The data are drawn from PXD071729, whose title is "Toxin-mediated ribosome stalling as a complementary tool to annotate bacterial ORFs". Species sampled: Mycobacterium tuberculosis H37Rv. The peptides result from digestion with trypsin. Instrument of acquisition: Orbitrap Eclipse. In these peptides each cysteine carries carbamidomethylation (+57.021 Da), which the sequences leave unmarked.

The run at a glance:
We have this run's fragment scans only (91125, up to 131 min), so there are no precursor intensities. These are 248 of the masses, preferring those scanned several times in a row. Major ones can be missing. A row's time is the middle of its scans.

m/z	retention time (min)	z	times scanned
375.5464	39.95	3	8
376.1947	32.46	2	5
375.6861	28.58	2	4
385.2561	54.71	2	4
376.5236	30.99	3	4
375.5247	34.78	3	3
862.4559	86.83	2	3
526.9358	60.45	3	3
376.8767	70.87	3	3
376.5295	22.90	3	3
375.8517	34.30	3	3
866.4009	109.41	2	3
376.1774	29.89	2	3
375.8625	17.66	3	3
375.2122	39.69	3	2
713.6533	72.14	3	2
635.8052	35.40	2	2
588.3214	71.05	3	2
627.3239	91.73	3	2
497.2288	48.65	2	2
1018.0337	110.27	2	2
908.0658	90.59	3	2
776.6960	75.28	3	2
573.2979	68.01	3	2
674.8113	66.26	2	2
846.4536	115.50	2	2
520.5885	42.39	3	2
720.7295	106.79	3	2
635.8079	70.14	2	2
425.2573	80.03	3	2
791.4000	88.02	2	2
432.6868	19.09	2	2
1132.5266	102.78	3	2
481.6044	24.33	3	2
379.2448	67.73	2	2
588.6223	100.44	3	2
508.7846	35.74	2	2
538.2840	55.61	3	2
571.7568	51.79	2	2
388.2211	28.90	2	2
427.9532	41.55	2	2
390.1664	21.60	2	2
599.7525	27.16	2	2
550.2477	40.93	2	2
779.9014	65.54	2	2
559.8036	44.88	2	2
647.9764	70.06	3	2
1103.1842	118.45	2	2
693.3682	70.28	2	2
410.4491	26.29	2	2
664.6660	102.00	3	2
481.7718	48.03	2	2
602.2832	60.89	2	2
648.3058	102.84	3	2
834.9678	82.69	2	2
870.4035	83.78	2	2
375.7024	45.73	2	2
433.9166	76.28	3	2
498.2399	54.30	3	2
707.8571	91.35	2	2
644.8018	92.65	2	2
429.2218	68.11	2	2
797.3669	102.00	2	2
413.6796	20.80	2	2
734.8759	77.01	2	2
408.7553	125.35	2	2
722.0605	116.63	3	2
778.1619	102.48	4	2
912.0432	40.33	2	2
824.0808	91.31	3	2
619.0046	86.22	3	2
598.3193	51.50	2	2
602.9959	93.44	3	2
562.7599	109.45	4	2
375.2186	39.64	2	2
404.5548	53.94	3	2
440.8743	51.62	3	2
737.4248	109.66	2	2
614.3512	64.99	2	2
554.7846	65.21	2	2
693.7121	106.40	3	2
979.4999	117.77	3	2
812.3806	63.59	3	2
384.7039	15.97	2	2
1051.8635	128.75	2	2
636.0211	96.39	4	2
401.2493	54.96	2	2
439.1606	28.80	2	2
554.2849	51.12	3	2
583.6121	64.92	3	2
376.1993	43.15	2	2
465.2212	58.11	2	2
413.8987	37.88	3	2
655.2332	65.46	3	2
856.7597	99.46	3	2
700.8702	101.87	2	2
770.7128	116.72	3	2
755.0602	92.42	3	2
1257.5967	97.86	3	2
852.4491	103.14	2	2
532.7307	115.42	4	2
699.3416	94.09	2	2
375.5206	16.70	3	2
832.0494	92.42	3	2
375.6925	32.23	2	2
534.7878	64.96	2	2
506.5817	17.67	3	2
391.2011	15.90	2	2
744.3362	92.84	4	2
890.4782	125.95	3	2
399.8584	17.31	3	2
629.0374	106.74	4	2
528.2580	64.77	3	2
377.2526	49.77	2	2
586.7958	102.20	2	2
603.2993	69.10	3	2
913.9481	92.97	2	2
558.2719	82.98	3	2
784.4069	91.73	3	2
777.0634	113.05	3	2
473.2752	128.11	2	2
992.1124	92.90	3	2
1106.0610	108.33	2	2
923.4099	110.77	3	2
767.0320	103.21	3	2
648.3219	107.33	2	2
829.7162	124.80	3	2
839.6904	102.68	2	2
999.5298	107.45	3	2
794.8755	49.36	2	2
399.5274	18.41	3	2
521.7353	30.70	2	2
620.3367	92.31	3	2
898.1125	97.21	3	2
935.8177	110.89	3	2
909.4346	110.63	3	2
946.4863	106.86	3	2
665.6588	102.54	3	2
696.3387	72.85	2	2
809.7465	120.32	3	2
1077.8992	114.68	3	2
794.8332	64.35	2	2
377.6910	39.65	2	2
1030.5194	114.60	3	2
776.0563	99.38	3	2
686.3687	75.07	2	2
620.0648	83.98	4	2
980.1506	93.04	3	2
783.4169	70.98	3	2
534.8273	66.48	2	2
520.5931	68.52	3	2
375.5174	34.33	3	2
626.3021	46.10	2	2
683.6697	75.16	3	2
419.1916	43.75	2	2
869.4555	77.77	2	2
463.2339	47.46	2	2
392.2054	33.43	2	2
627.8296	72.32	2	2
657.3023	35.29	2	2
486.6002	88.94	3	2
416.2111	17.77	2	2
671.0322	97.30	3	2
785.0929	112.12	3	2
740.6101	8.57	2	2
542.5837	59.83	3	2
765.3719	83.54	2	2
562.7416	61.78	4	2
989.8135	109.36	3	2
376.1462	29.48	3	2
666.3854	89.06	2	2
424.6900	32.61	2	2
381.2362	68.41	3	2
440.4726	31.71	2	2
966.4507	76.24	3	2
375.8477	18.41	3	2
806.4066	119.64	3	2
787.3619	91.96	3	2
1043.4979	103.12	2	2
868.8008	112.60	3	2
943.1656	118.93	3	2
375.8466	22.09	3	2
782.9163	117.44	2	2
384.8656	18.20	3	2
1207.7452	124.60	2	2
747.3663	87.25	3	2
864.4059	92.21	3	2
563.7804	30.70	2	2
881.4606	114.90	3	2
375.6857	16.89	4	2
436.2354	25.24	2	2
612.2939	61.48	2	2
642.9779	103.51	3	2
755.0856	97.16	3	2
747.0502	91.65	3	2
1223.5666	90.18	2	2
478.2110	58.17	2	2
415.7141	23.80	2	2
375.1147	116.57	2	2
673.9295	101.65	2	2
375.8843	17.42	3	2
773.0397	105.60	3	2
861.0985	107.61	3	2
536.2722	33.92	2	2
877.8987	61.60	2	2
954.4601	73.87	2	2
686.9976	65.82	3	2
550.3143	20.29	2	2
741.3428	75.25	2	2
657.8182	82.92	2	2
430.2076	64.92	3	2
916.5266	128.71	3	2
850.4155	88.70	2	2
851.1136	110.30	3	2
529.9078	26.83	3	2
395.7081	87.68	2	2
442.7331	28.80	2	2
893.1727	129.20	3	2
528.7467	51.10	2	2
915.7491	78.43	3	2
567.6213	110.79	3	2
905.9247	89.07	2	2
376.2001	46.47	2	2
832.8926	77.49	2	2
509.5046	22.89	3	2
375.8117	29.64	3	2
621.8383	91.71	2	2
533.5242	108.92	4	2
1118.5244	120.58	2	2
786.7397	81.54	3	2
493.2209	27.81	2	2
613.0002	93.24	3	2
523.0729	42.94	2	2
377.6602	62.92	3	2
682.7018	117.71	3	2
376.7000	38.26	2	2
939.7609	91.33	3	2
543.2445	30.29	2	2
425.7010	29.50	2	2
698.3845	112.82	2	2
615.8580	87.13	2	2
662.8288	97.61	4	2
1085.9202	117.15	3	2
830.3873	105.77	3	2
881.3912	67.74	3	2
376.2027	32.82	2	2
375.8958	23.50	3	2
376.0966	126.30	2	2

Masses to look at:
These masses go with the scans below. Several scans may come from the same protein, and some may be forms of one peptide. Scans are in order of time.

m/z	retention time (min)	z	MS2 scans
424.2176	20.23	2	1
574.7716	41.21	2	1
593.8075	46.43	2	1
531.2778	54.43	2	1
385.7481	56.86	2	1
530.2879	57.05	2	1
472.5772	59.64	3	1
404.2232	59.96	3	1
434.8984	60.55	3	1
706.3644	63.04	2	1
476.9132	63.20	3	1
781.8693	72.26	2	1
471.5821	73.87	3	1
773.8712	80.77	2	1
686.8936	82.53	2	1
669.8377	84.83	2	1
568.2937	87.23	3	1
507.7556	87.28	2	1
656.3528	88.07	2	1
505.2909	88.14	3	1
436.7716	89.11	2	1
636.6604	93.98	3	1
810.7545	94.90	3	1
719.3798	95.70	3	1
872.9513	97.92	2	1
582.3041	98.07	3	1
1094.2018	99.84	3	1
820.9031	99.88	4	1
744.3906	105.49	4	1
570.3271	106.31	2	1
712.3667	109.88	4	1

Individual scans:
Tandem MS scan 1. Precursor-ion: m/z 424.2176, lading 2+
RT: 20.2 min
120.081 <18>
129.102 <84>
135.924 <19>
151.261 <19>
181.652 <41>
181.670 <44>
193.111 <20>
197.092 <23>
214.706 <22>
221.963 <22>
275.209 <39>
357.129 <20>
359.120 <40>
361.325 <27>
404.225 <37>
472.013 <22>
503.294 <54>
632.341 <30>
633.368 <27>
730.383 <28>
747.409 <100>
Assigned peaks: y4 at 404.23, y5 at 503.29, y6 at 632.34
Rank 1: SGAEVATGR (fairly confident, 90%)

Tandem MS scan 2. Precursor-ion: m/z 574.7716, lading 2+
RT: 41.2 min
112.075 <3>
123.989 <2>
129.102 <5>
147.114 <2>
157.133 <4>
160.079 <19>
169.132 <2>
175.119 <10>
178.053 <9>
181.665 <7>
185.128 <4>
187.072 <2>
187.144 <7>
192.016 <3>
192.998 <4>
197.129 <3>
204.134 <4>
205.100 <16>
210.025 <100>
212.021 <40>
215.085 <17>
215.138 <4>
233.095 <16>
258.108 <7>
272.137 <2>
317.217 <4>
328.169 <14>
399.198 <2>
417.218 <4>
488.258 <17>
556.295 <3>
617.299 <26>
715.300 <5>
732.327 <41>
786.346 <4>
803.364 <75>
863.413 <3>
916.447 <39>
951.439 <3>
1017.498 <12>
Assigned peaks: y1 at 175.12, y4 at 488.26, y5 at 617.30, y7 at 803.36, y8 at 916.45, y9 at 1017.50, b2 at 233.10, b4 at 417.22, b7 at 732.33, y2-NH3 at 272.14, y6-NH3 at 715.30, y7-NH3 at 786.35, b2-H2O at 215.09, b3-H2O at 328.17, a2 at 205.10, int. IA-CO at 157.13, int. IA at 185.13, int. AD at 187.07, int. TI-CO at 187.14, int. TI-H2O at 197.13, int. TI at 215.14
Rank 1: MTIADEAQNR (confident, 99%)

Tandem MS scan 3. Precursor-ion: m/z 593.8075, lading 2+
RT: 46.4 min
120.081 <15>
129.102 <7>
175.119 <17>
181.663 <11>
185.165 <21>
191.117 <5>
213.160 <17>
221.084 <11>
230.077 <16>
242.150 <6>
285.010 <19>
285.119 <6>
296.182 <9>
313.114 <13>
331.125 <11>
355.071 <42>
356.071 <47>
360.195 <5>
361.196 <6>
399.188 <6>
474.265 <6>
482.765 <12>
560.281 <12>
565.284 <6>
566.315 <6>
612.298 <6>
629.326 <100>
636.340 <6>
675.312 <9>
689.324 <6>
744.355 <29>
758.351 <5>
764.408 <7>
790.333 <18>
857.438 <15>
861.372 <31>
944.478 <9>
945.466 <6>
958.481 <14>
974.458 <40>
Assigned peaks: y1 at 175.12, y3 at 360.20, y5 at 560.28, y6 at 675.31, y7 at 790.33, y8 at 861.37, y9 at 974.46, b2 at 213.16, a2 at 185.17
Rank 1: IVLADDAEGQR (confident, 99%)
Another precursor seems to contribute: DNTLDPEVER, charge 2, m/z 594.28; its peaks: b2 at 230.08, b3 at 331.13, y5 at 629.33, y6 at 744.36, y7 at 857.44, y8 at 958.48

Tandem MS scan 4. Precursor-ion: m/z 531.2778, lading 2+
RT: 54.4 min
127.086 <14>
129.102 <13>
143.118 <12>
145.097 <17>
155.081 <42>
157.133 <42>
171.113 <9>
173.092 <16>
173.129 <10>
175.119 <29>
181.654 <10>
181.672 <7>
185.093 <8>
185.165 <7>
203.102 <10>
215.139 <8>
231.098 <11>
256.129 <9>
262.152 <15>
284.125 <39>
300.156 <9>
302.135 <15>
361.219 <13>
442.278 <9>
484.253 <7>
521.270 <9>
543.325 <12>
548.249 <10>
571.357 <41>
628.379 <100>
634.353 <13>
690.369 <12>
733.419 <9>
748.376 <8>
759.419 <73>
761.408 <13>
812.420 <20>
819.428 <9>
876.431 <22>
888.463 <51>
Assigned peaks: y1 at 175.12, y2 at 262.15, y3 at 361.22, y5 at 571.36, y6 at 628.38, y7 at 759.42, y8 at 888.46, b2 at 173.09, b3 at 302.14, b2-H2O at 155.08, b3-H2O at 284.13, a2 at 145.10, int. TE-CO at 203.10, int. TE at 231.10
Rank 1: ATEMGPLVSR at M+1 (confident, 99%)

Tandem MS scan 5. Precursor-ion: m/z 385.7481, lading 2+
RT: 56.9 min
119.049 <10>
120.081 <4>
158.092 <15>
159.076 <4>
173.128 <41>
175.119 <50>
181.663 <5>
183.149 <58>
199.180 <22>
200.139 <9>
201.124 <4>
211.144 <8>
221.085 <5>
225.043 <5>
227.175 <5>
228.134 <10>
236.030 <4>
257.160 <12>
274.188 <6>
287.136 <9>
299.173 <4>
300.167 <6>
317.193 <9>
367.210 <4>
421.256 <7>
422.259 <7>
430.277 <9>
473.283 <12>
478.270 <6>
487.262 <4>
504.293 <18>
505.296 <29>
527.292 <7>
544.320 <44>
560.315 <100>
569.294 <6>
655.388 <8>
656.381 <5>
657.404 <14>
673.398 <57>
Assigned peaks: y1 at 175.12, y3 at 317.19, y4 at 430.28, y5 at 544.32, y6 at 657.40, b2 at 227.18, y1-NH3 at 158.09, y3-NH3 at 300.17, y5-NH3 at 527.29, a2 at 199.18, int. NIA at 299.17
Rank 1: LLNIAAR (confident, 99%)

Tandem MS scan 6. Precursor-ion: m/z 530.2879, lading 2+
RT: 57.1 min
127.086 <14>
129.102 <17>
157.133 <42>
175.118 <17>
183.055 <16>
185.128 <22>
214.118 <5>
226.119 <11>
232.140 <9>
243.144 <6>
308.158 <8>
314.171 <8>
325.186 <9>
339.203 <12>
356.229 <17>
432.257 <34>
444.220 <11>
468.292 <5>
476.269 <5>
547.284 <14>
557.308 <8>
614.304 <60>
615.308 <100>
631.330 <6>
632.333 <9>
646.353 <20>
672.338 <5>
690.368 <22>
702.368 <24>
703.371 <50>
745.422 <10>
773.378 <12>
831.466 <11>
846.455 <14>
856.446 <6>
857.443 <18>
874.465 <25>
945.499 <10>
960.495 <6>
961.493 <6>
Assigned peaks: y4 at 476.27, y6 at 690.37, y8 at 846.46, y9 at 960.50, b2 at 214.12, y1-H2O at 129.10, a3 at 243.14, y9 M+1 at 961.49
Rank 1: VNGVDVDLTK (fairly confident, 90%)

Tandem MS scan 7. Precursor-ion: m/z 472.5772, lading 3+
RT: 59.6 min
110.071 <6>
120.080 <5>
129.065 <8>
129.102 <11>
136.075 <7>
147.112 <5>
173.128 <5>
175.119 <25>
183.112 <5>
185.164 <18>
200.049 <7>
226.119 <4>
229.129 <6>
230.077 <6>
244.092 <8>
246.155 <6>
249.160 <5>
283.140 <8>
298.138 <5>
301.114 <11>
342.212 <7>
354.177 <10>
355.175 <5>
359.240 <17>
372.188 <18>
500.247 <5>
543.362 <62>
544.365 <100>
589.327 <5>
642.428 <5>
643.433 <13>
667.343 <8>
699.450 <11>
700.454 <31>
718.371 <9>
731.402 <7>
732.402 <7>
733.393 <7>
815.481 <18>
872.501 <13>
Assigned peaks: no ion series assigned
Rank 1: not identified

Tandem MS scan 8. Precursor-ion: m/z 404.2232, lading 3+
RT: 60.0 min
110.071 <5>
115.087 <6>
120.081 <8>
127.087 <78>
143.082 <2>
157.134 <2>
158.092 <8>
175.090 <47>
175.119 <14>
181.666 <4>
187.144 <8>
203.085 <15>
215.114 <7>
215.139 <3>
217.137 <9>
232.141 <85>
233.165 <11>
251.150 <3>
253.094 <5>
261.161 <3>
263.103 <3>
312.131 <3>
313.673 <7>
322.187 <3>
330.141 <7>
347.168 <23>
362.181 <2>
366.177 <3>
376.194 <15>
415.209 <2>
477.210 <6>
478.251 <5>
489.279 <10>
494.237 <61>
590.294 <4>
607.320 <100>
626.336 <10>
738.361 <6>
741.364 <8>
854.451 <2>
Assigned peaks: y1 at 175.12, y2 at 232.14, y4 at 376.19, y5 at 489.28, y6 at 626.34, y6^2 at 313.67, y7 at 741.36, y8 at 854.45, y9^2 at 478.25, b2 at 143.08, y1-NH3 at 158.09, y2-NH3 at 215.11, y7-H2O^2 at 362.18, a2 at 115.09, int. LDH at 366.18, Imm-H at 110.07
Rank 1: AALTLDHLSGGR (confident, 99%)

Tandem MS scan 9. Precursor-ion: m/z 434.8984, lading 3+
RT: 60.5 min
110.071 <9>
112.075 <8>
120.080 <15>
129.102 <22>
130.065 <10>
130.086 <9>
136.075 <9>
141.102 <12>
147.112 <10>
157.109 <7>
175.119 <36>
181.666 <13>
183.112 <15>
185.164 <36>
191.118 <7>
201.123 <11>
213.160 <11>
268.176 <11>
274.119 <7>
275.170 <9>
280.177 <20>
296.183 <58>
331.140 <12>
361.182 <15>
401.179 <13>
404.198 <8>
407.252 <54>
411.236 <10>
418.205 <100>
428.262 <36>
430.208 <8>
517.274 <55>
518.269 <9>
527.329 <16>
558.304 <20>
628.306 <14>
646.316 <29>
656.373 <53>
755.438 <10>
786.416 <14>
Assigned peaks: y1 at 175.12, y3 at 361.18, y4 at 418.21, y5 at 517.27, y6 at 646.32, b5 at 558.30, b7 at 786.42, y1-H2O at 157.11, y4-NH3 at 401.18, y6-H2O at 628.31, int. SWG at 331.14, int. VSWG at 430.21
Rank 1: KVSWGVEVGGER (confident, 99%)

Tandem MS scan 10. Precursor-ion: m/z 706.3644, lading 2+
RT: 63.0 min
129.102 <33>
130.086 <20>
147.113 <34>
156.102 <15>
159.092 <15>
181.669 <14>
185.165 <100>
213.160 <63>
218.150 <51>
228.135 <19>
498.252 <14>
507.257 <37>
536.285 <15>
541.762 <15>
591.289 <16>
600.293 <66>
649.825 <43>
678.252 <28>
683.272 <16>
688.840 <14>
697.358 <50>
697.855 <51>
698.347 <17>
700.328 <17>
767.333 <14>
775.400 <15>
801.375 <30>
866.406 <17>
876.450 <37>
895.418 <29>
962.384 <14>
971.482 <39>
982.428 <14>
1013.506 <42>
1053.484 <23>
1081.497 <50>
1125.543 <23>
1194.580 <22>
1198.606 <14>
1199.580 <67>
Assigned peaks: y1 at 147.11, y2 at 218.15, y6 at 775.40, y7 at 876.45, y8 at 1013.51, y8^2 at 507.26, y10 at 1199.58, y10^2 at 600.29, y11^2 at 649.83, b2 at 213.16, b5 at 536.29, b8 at 895.42, b9 at 1081.50, b10 at 1194.58, y1-H2O at 129.10, y1-NH3 at 130.09, y8-H2O^2 at 498.25, y10-H2O^2 at 591.29, a2 at 185.17, parent-H2O^2 at 697.36, parent-NH3^2 at 697.86, Imm-W at 159.09
Rank 1: LVGEHTEEWLAK (confident, 99%)

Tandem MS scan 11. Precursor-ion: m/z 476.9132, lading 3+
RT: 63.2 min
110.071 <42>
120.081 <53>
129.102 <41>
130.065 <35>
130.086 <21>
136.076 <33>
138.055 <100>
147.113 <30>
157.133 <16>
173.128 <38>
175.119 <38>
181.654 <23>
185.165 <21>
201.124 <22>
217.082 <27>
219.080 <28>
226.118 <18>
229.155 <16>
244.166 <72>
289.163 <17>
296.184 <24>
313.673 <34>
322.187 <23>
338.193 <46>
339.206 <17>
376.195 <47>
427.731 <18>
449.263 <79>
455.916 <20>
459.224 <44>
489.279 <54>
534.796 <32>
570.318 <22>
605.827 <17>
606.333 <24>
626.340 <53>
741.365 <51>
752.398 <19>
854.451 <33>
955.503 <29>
Compared with scan 8, this peptide measures about 218.07 Da heavier. Recurring here: scan 8's y1, y4, y5, y6, y6^2, y7 and y8.
Assigned peaks: y1 at 175.12, y3 at 289.16, y4 at 376.20, y5 at 489.28, y6 at 626.34, y6^2 at 313.67, y7 at 741.37, y8 at 854.45, y8^2 at 427.73, y9 at 955.50, y10^2 at 534.80, y11^2 at 570.32, y12^2 at 605.83, b2 at 219.08, b3-CH4SO at 226.12, Imm-H at 110.07, y12^2 M+1 at 606.33
Rank 1: AM[+15.9949]AALTLDHLSGGR (confident, 99%)

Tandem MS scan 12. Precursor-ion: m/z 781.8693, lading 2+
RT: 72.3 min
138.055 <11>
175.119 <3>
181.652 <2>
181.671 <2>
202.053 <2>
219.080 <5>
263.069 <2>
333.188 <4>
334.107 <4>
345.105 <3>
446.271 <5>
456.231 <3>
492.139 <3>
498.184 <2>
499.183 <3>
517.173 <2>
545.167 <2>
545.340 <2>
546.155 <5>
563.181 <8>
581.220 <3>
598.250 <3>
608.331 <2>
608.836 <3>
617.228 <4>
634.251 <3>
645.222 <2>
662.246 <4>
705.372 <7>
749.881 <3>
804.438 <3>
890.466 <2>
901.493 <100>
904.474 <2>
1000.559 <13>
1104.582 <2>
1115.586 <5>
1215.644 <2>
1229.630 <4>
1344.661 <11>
Assigned peaks: y1 at 175.12, y3 at 333.19, y4 at 446.27, y5 at 545.34, y6 at 705.37, y7 at 804.44, y8 at 901.49, y9 at 1000.56, y10 at 1115.59, y11 at 1229.63, y12 at 1344.66, b2 at 219.08, b3 at 334.11, b5 at 563.18, b6 at 662.25, b5-H2O at 545.17, b5-NH3 at 546.16, b6-CH4SO at 598.25, b6-NH3 at 645.22, a6 at 634.25, int. M[+15.9949]D at 263.07, int. DND at 345.11, int. VPVC at 456.23, int. M[+15.9949]DND at 492.14
Rank 1: AM[+15.9949]DNDVPVCVLSAR (confident, 99%)

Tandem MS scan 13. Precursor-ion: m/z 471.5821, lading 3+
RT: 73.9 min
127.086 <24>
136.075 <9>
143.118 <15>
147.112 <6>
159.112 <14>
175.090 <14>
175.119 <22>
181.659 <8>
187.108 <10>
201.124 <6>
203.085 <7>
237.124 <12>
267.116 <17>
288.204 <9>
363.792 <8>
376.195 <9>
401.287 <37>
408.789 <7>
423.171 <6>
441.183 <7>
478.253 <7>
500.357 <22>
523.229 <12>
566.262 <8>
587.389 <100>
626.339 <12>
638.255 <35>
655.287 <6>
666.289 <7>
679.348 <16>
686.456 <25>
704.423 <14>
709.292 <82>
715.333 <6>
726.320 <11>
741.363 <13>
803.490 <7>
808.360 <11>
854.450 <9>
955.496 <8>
Against scan 11, the neutral mass is about 15.99 Da lighter. Recurring here: that scan's y1, y4, y6, y7, y8 and y9. Shifted by that mass: that scan's b2 to 203.09.
Assigned peaks: y1 at 175.12, y4 at 376.20, y6 at 626.34, y7 at 741.36, y8 at 854.45, y9 at 955.50, y9^2 at 478.25, b2 at 203.09, a2 at 175.09
Rank 1: AMAALTLDHLSGGR (confident, 99%)

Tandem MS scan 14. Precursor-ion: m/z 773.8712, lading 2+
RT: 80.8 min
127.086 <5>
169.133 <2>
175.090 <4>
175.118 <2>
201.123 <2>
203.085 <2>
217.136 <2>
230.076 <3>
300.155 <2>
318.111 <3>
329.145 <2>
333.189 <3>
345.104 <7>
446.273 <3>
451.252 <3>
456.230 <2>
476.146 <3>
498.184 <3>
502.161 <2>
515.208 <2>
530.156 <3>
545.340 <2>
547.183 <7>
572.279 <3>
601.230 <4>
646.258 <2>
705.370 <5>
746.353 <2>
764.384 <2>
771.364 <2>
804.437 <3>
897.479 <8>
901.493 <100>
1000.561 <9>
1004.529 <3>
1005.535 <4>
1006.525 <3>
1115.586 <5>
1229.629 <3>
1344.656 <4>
Against scan 12, the neutral mass is about 16.00 Da lighter. The peaks in common include that scan's y5, y6, y7, y8, y9, y10, y11 and y12. Shifted by that mass: that scan's b2 to 203.09, b3 to 318.11, b5 to 547.18.
Assigned peaks: y1 at 175.12, y3 at 333.19, y4 at 446.27, y5 at 545.34, y6 at 705.37, y7 at 804.44, y8 at 901.49, y8^2 at 451.25, y9 at 1000.56, y10 at 1115.59, y11 at 1229.63, y12 at 1344.66, b2 at 203.09, b3 at 318.11, b5 at 547.18, b5-NH3 at 530.16, a2 at 175.09, int. LS at 201.12, int. DN at 230.08, int. NDV at 329.15, int. DND at 345.10, int. VPVC at 456.23, int. MDND at 476.15
Rank 1: AMDNDVPVCVLSAR (confident, 99%)

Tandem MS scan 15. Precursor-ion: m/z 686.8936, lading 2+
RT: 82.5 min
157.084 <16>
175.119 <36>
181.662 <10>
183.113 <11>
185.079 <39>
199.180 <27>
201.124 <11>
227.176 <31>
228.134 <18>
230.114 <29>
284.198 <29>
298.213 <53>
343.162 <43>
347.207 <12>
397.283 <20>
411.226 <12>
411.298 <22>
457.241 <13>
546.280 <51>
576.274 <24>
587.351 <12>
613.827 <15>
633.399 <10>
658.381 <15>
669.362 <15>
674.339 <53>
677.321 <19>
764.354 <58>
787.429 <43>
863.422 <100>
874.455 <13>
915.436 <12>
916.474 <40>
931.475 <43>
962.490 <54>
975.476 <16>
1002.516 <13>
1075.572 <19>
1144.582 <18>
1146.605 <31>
Assigned peaks: y1 at 175.12, y3 at 347.21, y6 at 576.27, y7 at 677.32, y8 at 764.35, y9 at 863.42, y10 at 962.49, y11 at 1075.57, y12 at 1146.61, b2 at 227.18, b3 at 298.21, b4 at 411.30, a2 at 199.18, int. ALV at 284.20, int. LALV at 397.28
Rank 1: LLALVVSTGGDATR (confident, 99%)
Another precursor seems to contribute: LNDLEEALQQAK, charge 2, m/z 686.36; its peaks: b2 at 228.13, b3 at 343.16, y5 at 587.35, y7 at 787.43, y8 at 916.47, y10 at 1144.58

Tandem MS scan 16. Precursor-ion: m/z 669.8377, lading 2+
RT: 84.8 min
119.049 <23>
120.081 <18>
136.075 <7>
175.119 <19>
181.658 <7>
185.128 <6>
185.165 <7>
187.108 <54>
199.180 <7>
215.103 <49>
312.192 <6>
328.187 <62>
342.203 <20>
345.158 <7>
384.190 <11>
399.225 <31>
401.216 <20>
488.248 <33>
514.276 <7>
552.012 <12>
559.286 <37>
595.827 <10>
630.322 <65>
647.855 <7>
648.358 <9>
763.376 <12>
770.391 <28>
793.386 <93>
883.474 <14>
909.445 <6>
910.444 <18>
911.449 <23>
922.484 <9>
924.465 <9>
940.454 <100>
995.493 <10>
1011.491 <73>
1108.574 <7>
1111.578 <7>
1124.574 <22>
Assigned peaks: y1 at 175.12, y3 at 401.22, y4 at 488.25, y5 at 559.29, y6 at 630.32, y7 at 793.39, y8 at 940.45, y9 at 1011.49, y10 at 1124.57, b2 at 215.10, b3 at 328.19, b4 at 399.23, y3-NH3 at 384.19, a2 at 187.11, int. LA at 185.13, Imm-F at 120.08, Imm-Y at 136.08
Rank 1: DVLAFYAASPER (confident, 99%)
Another precursor seems to contribute: ILDLLGQAPNQR, charge 2, m/z 669.38; its peaks: b3 at 342.20, y4 at 514.28, y7 at 770.39, y8 at 883.47

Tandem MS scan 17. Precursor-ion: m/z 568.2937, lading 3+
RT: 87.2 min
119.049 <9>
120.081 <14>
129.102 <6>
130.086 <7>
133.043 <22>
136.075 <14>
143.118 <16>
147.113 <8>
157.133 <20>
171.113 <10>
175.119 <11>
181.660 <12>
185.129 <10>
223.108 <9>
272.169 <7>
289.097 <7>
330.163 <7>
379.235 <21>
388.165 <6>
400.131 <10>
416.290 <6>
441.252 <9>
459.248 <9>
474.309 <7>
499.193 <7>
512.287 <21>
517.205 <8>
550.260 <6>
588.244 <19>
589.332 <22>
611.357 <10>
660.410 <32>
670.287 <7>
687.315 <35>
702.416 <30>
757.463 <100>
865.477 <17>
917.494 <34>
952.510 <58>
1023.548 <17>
Assigned peaks: y1 at 147.11, y4 at 416.29, y6 at 660.41, y7 at 757.46, y7^2 at 379.24, y8 at 917.49, y8^2 at 459.25, b2 at 171.11, b5 at 588.24, b6 at 687.32, y1-H2O at 129.10, y1-NH3 at 130.09, b6-NH3 at 670.29, a2 at 143.12, int. CQ at 289.10, int. CQV at 388.17, int. PPFV at 441.25, int. PPFVA at 512.29, int. PPFVAV at 611.36, Imm-F at 120.08, Imm-C(cam) at 133.04
Rank 1: AVECQVVCPPFVAVK (confident, 99%)

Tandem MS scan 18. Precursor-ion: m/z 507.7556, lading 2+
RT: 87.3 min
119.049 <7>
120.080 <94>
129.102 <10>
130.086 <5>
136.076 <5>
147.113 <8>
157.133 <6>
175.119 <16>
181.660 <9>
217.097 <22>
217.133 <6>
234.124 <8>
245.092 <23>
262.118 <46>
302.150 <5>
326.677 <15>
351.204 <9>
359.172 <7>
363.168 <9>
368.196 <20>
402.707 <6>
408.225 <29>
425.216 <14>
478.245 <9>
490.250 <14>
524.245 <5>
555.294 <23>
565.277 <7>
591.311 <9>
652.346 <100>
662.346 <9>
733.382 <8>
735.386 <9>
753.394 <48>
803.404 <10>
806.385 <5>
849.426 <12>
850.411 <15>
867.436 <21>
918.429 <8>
Assigned peaks: y1 at 147.11, y3 at 351.20, y4 at 408.23, y5 at 555.29, y6 at 652.35, y6^2 at 326.68, y7 at 753.39, y8 at 867.44, b2 at 262.12, b3 at 363.17, y1-H2O at 129.10, y1-NH3 at 130.09, y7-H2O at 735.39, y7-H2O^2 at 368.20, y8-H2O at 849.43, y8-NH3 at 850.41, y8-H2O^2 at 425.22, b2-NH3 at 245.09, a2 at 234.12, int. PFG at 302.15, int. PFGG at 359.17, Imm-F at 120.08
Rank 1: FNTPFGGFK (confident, 99%)

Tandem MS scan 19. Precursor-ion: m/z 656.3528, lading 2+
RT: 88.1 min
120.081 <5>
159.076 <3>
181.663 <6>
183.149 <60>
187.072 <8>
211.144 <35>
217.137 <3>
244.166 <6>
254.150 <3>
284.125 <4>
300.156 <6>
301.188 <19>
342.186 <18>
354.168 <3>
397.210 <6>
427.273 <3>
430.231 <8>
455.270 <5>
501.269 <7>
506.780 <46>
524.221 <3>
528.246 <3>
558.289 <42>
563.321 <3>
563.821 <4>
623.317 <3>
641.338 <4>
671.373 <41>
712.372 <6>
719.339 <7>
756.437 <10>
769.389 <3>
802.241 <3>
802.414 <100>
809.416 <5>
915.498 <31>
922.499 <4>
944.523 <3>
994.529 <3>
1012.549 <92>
Assigned peaks: y2 at 244.17, y3 at 301.19, y4 at 430.23, y5 at 501.27, y6 at 558.29, y7 at 671.37, y8 at 802.41, y9 at 915.50, y10 at 1012.55, y10^2 at 506.78, y11^2 at 563.32, b2 at 187.07, b3 at 300.16, b4 at 397.21, b6 at 641.34, a2 at 159.08, int. IP-CO at 183.15, int. IP at 211.14, int. EGP at 284.13, int. PIM at 342.19, int. IPIM at 455.27, y11^2 M+1 at 563.82
Rank 1: ADIPIMLGAEGPK (confident, 99%)

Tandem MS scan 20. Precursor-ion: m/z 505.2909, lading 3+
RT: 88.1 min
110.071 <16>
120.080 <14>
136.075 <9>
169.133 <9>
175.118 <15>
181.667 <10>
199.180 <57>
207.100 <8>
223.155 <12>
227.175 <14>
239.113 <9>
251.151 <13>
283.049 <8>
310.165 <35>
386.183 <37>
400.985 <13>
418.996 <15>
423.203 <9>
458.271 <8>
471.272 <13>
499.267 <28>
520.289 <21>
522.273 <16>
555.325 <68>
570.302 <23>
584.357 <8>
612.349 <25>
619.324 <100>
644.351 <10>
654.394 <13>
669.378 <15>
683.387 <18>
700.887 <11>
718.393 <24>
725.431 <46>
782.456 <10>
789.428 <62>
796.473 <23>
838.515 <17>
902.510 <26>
Assigned peaks: y1 at 175.12, y3 at 423.20, y4 at 522.27, y5 at 619.32, y5^2 at 310.17, y6 at 718.39, y7 at 789.43, y8 at 902.51, y9^2 at 520.29, y11^2 at 644.35, y12^2 at 700.89, b2 at 227.18, b5 at 612.35, b6 at 725.43, b7 at 796.47, y4-CH4SO at 458.27, y5-CH4SO at 555.33, y6-CH4SO at 654.39, y8-CH4SO at 838.52, a2 at 199.18, a5 at 584.36, int. HI-CO at 223.16, int. TH at 239.11, int. HI at 251.15, int. FTH at 386.18, int. LFTH at 499.27, Imm-H at 110.07, Imm-F at 120.08
Rank 1: ILFTHIAVPVM[+15.9949]TR (confident, 99%)

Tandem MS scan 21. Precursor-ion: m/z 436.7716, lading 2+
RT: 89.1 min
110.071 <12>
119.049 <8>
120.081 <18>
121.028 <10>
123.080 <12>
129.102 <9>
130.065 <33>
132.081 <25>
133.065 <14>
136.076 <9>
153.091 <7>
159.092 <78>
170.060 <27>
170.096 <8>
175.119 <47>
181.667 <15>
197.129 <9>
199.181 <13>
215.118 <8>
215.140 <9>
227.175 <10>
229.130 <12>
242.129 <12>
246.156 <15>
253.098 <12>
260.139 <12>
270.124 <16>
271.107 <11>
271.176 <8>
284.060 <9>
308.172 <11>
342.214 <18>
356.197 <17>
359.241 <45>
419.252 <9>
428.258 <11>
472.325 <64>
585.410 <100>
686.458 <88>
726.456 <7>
Assigned peaks: y1 at 175.12, y2 at 246.16, y3 at 359.24, y4 at 472.33, y5 at 585.41, y6 at 686.46, y2-NH3 at 229.13, y3-NH3 at 342.21, b2-H2O at 270.12, a2 at 260.14, parent-NH3^2 at 428.26, int. TI-H2O at 197.13, int. II-CO at 199.18, int. TI at 215.14, int. II at 227.18, Imm-W at 159.09
Rank 1: WTIILAR (confident, 99%)

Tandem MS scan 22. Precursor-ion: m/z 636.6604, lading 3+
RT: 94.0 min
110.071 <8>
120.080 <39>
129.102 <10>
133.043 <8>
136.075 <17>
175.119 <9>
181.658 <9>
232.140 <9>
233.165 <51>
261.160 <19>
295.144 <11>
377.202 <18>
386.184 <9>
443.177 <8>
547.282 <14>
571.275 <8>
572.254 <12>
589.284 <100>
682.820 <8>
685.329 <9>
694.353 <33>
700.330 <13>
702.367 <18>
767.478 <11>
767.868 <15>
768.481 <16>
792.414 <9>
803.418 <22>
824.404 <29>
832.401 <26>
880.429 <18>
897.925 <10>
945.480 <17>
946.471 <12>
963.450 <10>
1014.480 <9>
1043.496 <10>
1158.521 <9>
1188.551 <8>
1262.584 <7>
Assigned peaks: y1 at 175.12, y12^2 at 682.82, y14^2 at 767.87, y15^2 at 824.40, b2 at 261.16, y15-CH4SO^2 at 792.41, a2 at 233.17, Imm-H at 110.07, Imm-F at 120.08, Imm-Y at 136.08
Rank 1: FLLGIGVGHAEM[+15.9949]ISEYR (fairly confident, 90%)
Another precursor seems to contribute: LFTFHADICTLPDTEK, charge 3, m/z 636.65; its peaks: y3 at 377.20, y5 at 589.28, y6 at 702.37, y7 at 803.42, b7 at 832.40, b8 at 945.48, y8 at 963.45, y11 at 1262.58

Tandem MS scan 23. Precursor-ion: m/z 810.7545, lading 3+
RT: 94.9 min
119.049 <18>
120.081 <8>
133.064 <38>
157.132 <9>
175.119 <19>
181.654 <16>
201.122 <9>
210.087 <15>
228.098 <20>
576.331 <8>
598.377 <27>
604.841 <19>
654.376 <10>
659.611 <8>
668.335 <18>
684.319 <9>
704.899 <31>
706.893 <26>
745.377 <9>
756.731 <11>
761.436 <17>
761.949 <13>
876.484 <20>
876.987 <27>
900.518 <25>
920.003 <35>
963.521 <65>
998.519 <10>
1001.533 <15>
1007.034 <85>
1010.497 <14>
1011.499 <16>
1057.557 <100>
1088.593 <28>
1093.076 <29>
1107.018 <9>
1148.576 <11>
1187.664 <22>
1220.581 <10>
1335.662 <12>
Assigned peaks: y1 at 175.12, y5 at 598.38, y10^2 at 576.33, y11^2 at 604.84, y12^2 at 654.38, y13^2 at 704.90, y14^2 at 761.44, y16^2 at 876.48, y17^2 at 920.00, y18^2 at 963.52, y19^2 at 1007.03, y20^2 at 1057.56, y21^2 at 1093.08, y19-NH3^2 at 998.52, b3-H2O at 228.10, int. TV at 201.12, y16^2 M+1 at 876.99
Rank 1: GSTATSSSETITVGPLEVDIPGRR (confident, 99%)

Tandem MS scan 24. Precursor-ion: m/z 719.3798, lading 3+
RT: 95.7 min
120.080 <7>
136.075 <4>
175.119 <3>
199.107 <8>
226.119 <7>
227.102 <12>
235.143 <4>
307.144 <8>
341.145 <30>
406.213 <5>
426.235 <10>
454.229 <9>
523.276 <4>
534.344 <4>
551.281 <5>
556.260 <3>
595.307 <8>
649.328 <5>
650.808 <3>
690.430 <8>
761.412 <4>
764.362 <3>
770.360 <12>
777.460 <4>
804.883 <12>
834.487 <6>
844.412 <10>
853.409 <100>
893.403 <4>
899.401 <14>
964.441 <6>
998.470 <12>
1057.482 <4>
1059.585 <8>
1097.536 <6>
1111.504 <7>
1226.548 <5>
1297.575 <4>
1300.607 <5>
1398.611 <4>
Assigned peaks: y1 at 175.12, y6 at 770.36, y7 at 899.40, y8 at 998.47, y9 at 1097.54, b5 at 534.34, b7 at 690.43, b8 at 777.46, b9 at 834.49, b11 at 1059.59, Imm-Y at 136.08
Rank 1: HILGLGVSGPQVVEGW[+3.9949]YGQR (doubtful, 35%)

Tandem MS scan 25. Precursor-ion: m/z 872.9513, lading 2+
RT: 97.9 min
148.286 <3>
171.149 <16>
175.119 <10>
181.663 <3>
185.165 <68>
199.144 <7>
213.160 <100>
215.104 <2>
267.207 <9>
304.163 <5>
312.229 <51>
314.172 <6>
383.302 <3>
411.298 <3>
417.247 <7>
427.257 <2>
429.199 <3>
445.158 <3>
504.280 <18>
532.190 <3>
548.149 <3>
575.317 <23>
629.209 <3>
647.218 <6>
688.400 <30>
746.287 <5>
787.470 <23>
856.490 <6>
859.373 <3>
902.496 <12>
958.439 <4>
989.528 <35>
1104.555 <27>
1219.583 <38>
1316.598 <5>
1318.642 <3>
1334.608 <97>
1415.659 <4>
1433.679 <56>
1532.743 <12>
Assigned peaks: y1 at 175.12, y2 at 304.16, y3 at 417.25, y4 at 504.28, y5 at 575.32, y6 at 688.40, y7 at 787.47, y8 at 902.50, y9 at 989.53, y10 at 1104.56, y11 at 1219.58, y12 at 1334.61, y13 at 1433.68, y14 at 1532.74, b2 at 213.16, b3 at 312.23, b4 at 411.30, b9 at 958.44, y12-H2O at 1316.60, y13-H2O at 1415.66, a2 at 185.17, a4 at 383.30, int. VV-CO at 171.15, int. VV at 199.14, int. VD at 215.10, int. VVD at 314.17, int. LVVD at 427.26, int. VVDD at 429.20, int. VDDD at 445.16
Rank 1: VLVVDDDSDVLASLER (confident, 99%)

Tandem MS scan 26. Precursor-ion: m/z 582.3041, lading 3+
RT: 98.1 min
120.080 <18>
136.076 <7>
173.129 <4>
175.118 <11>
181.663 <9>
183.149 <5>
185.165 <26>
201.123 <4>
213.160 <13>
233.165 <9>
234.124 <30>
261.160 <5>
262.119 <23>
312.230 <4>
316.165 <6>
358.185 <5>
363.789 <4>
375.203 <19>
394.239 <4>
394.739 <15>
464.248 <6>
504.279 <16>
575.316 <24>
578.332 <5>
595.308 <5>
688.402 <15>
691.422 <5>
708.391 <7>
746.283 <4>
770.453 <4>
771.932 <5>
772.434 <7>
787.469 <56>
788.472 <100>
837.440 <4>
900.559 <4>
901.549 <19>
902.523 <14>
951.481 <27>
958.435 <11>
The same neutral mass as scan 25, in a different charge state and at about the same time. Recurring here: scan 25's b2, b3, b9, y1, y4, y5, y6 and y7.
Assigned peaks: y1 at 175.12, y4 at 504.28, y5 at 575.32, y6 at 688.40, y7 at 787.47, y7^2 at 394.24, b2 at 213.16, b3 at 312.23, b9 at 958.44, y7-NH3 at 770.45, a2 at 185.17
Rank 1: VLVVDDDSDVLASLER (fairly confident, 90%)

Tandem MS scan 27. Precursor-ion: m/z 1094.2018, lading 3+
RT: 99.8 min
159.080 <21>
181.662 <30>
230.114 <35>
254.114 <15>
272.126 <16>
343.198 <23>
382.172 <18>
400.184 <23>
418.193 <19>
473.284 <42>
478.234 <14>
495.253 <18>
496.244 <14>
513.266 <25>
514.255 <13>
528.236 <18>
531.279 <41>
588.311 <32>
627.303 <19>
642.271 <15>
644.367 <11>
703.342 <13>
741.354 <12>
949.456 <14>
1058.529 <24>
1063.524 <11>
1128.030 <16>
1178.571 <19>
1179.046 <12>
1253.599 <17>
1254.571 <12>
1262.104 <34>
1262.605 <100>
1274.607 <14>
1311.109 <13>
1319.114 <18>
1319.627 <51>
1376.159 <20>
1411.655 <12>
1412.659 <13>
Assigned peaks: y4 at 473.28, y5 at 588.31, y6 at 703.34, y10 at 1058.53, y12 at 1274.61, y13 at 1411.66, y24^2 at 1262.10, y25^2 at 1319.11, b4 at 418.19, b5 at 531.28, b6 at 644.37, y24-NH3^2 at 1253.60, b3-H2O at 272.13, b4-H2O at 400.18, b5-H2O at 513.27, b5-NH3 at 514.26, int. TQL at 343.20, int. PATEEV at 627.30, y24^2 M+1 at 1262.61, y25^2 M+1 at 1319.63, y13 M+1 at 1412.66
Rank 1: STTQLINPATEEVLASVDHTDANAVDDAVQR (fairly confident, 90%)

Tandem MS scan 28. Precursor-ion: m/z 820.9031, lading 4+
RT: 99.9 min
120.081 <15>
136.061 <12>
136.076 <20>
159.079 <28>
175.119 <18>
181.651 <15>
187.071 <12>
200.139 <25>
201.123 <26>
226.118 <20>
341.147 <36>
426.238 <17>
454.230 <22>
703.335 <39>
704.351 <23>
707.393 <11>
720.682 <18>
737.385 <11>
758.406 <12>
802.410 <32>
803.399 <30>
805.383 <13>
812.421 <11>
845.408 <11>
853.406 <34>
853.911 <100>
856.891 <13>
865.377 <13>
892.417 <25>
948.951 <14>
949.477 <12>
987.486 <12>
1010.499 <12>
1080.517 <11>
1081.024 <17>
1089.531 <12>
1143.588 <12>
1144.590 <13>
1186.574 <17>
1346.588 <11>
Assigned peaks: y1 at 175.12, y6 at 703.34, y7 at 802.41, y9 at 987.49, y16^2 at 856.89, y17^2 at 892.42, y18^2 at 948.95, b7 at 758.41, b10-NH3 at 1010.50
Rank 1: STTQLINPATEEVLASVDHTDANAVDDAVQR (fairly confident, 90%)

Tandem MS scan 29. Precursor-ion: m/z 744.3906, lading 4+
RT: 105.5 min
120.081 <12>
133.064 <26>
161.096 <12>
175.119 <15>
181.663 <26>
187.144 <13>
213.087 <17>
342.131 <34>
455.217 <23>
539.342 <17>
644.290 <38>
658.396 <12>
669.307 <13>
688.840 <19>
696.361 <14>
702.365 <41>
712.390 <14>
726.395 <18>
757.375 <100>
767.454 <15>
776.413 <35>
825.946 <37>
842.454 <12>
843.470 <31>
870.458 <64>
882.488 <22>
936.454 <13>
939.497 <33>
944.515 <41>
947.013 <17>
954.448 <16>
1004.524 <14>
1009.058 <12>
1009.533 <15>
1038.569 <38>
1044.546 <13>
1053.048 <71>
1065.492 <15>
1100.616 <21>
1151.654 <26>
Assigned peaks: y4 at 539.34, y6 at 767.45, y7 at 882.49, y8 at 939.50, y9 at 1038.57, y10 at 1151.65, y14^2 at 776.41, y15^2 at 825.95, y17^2 at 947.01, y18^2 at 1004.52, y19^2 at 1053.05, y19^3 at 702.37, b6 at 644.29, b7 at 757.38, b8 at 870.46, int. PD at 213.09, int. PDE at 342.13, int. IPDE at 455.22, int. PDELVD at 669.31
Rank 1: KDEAAEIIPDELVDDAVIVGDIDHVRK (confident, 99%)

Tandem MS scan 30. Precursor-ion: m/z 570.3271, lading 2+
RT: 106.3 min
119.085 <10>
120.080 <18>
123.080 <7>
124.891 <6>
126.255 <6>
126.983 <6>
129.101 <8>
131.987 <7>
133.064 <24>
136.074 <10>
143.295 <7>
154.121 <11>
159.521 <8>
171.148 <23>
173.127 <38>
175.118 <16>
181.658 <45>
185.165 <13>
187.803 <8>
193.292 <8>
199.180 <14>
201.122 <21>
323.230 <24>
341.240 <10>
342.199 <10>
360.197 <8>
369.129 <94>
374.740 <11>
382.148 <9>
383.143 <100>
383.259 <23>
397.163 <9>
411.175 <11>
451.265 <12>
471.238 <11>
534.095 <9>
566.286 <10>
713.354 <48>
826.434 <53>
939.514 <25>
Assigned peaks: y1 at 175.12, y3 at 451.27, y4 at 566.29, y5 at 713.35, y6 at 826.43, y7 at 939.51, b2 at 201.12, a2 at 173.13, Imm-F at 120.08, Imm-Y at 136.07
Rank 1: SLILFDIYR (confident, 99%)

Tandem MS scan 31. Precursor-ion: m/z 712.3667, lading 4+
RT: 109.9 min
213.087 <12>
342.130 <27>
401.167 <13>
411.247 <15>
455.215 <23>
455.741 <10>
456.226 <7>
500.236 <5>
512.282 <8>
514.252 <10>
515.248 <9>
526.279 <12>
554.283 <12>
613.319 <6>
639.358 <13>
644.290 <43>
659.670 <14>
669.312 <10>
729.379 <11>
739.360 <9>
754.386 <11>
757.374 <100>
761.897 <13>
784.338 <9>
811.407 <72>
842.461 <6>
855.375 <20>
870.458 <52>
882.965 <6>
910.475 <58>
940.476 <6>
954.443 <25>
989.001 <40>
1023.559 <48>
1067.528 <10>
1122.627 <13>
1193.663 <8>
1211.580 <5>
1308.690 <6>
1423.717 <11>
Compared with scan 29, the neutral mass is about 128.10 Da lighter. Recurring here: scan 29's b6, b7 and b8. Moved by the same mass: scan 29's y4 to 411.25 (y3 here), y6 to 639.36 (y5 here), y7 to 754.39 (y6 here), y8 to 811.41 (y7 here), y9 to 910.48 (y8 here).
Assigned peaks: y3 at 411.25, y4 at 526.28, y5 at 639.36, y6 at 754.39, y7 at 811.41, y8 at 910.48, y8^2 at 455.74, y9 at 1023.56, y9^2 at 512.28, y10 at 1122.63, y11 at 1193.66, y12 at 1308.69, y14^2 at 761.90, y16^2 at 882.97, y17^2 at 940.48, y18^2 at 989.00, y18^3 at 659.67, b5 at 515.25, b6 at 644.29, b7 at 757.37, b8 at 870.46, b11 at 1211.58, b7-H2O at 739.36, a7 at 729.38, a8 at 842.46, int. PD at 213.09, int. PDE at 342.13, int. EAAE at 401.17, int. IPDE at 455.22, int. PDELV at 554.28, int. PDELVD at 669.31
Rank 1: KDEAAEIIPDELVDDAVIVGDIDHVR (confident, 99%)

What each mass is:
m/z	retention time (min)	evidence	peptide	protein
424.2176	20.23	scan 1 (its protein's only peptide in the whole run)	SGAEVATGR	pth (rests on one peptide)
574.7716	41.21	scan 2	MTIADEAQNR	Rv1265
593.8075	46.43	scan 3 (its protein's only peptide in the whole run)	IVLADDAEGQR	Rv1823 (rests on one peptide)
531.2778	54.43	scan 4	ATEMGPLVSR at M+1	aldC
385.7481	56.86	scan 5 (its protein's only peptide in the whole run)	LLNIAAR	DUF4262 domain-containing protein (L0TAY1) (rests on one peptide)
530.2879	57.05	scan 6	VNGVDVDLTK	prrA
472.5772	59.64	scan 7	unknown	-
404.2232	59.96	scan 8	AALTLDHLSGGR	Rv3520c
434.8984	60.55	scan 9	KVSWGVEVGGER	Rv1265
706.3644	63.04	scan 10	LVGEHTEEWLAK	Rv1265
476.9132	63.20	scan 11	AM[+15.9949]AALTLDHLSGGR	Rv3520c
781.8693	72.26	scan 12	AM[+15.9949]DNDVPVCVLSAR	prrA
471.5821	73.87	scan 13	AMAALTLDHLSGGR	Rv3520c
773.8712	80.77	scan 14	AMDNDVPVCVLSAR	prrA
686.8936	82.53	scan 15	LLALVVSTGGDATR	lpqG
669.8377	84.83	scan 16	DVLAFYAASPER	aldC
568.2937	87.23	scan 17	AVECQVVCPPFVAVK	gcvT
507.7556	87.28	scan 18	FNTPFGGFK	aldC
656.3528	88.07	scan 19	ADIPIMLGAEGPK	Rv3520c
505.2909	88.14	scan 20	ILFTHIAVPVM[+15.9949]TR	Rv1265
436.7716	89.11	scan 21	WTIILAR	Rv0364
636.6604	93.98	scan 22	FLLGIGVGHAEM[+15.9949]ISEYR	Conserved protein (I6X7D4)
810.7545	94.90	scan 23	GSTATSSSETITVGPLEVDIPGRR	prrA
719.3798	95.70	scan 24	HILGLGVSGPQVVEGW[+3.9949]YGQR (only a guess)	Rv3520c, if the peptide is right
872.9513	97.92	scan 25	VLVVDDDSDVLASLER	prrA
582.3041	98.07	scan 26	VLVVDDDSDVLASLER	prrA
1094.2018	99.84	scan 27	STTQLINPATEEVLASVDHTDANAVDDAVQR	aldC
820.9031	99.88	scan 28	STTQLINPATEEVLASVDHTDANAVDDAVQR	aldC
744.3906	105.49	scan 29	KDEAAEIIPDELVDDAVIVGDIDHVRK	Rv3520c
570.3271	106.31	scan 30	SLILFDIYR	Probable transcriptional regulatory protein (Possibly TetR-family) (O53641)
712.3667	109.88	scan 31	KDEAAEIIPDELVDDAVIVGDIDHVR	Rv3520c

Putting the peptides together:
- Scans 2, 9, 10 and 20: 4 peptides of Uncharacterized protein Rv1265 (Rv1265, P9WM49). These scans cover residues 127-136, 140-164 and 195-206 of its 226 residues.
- Scans 4, 16, 18, 27 and 28: 4 peptides of Putative succinate-semialdehyde dehydrogenase [NADP(+)] 2 (aldC, O33340). These scans cover residues 2-32, 90-101, 299-308 and 417-425 of its 455 residues.
- Scans 6, 12, 14, 23, 25 and 26: 4 peptides of Transcriptional regulatory protein PrrA (prrA, P9WGM1). These scans cover residues 10-25, 75-88, 127-150 and 153-162 of its 233 residues.
- Scans 8, 11, 13, 19, 29 and 31: 5 peptides of Putative coenzyme F420-dependent oxidoreductase Rv3520c (Rv3520c, O53565). These scans cover residues 79-92, 169-181 and 291-317 of its 347 residues. Scan 24 may belong here too.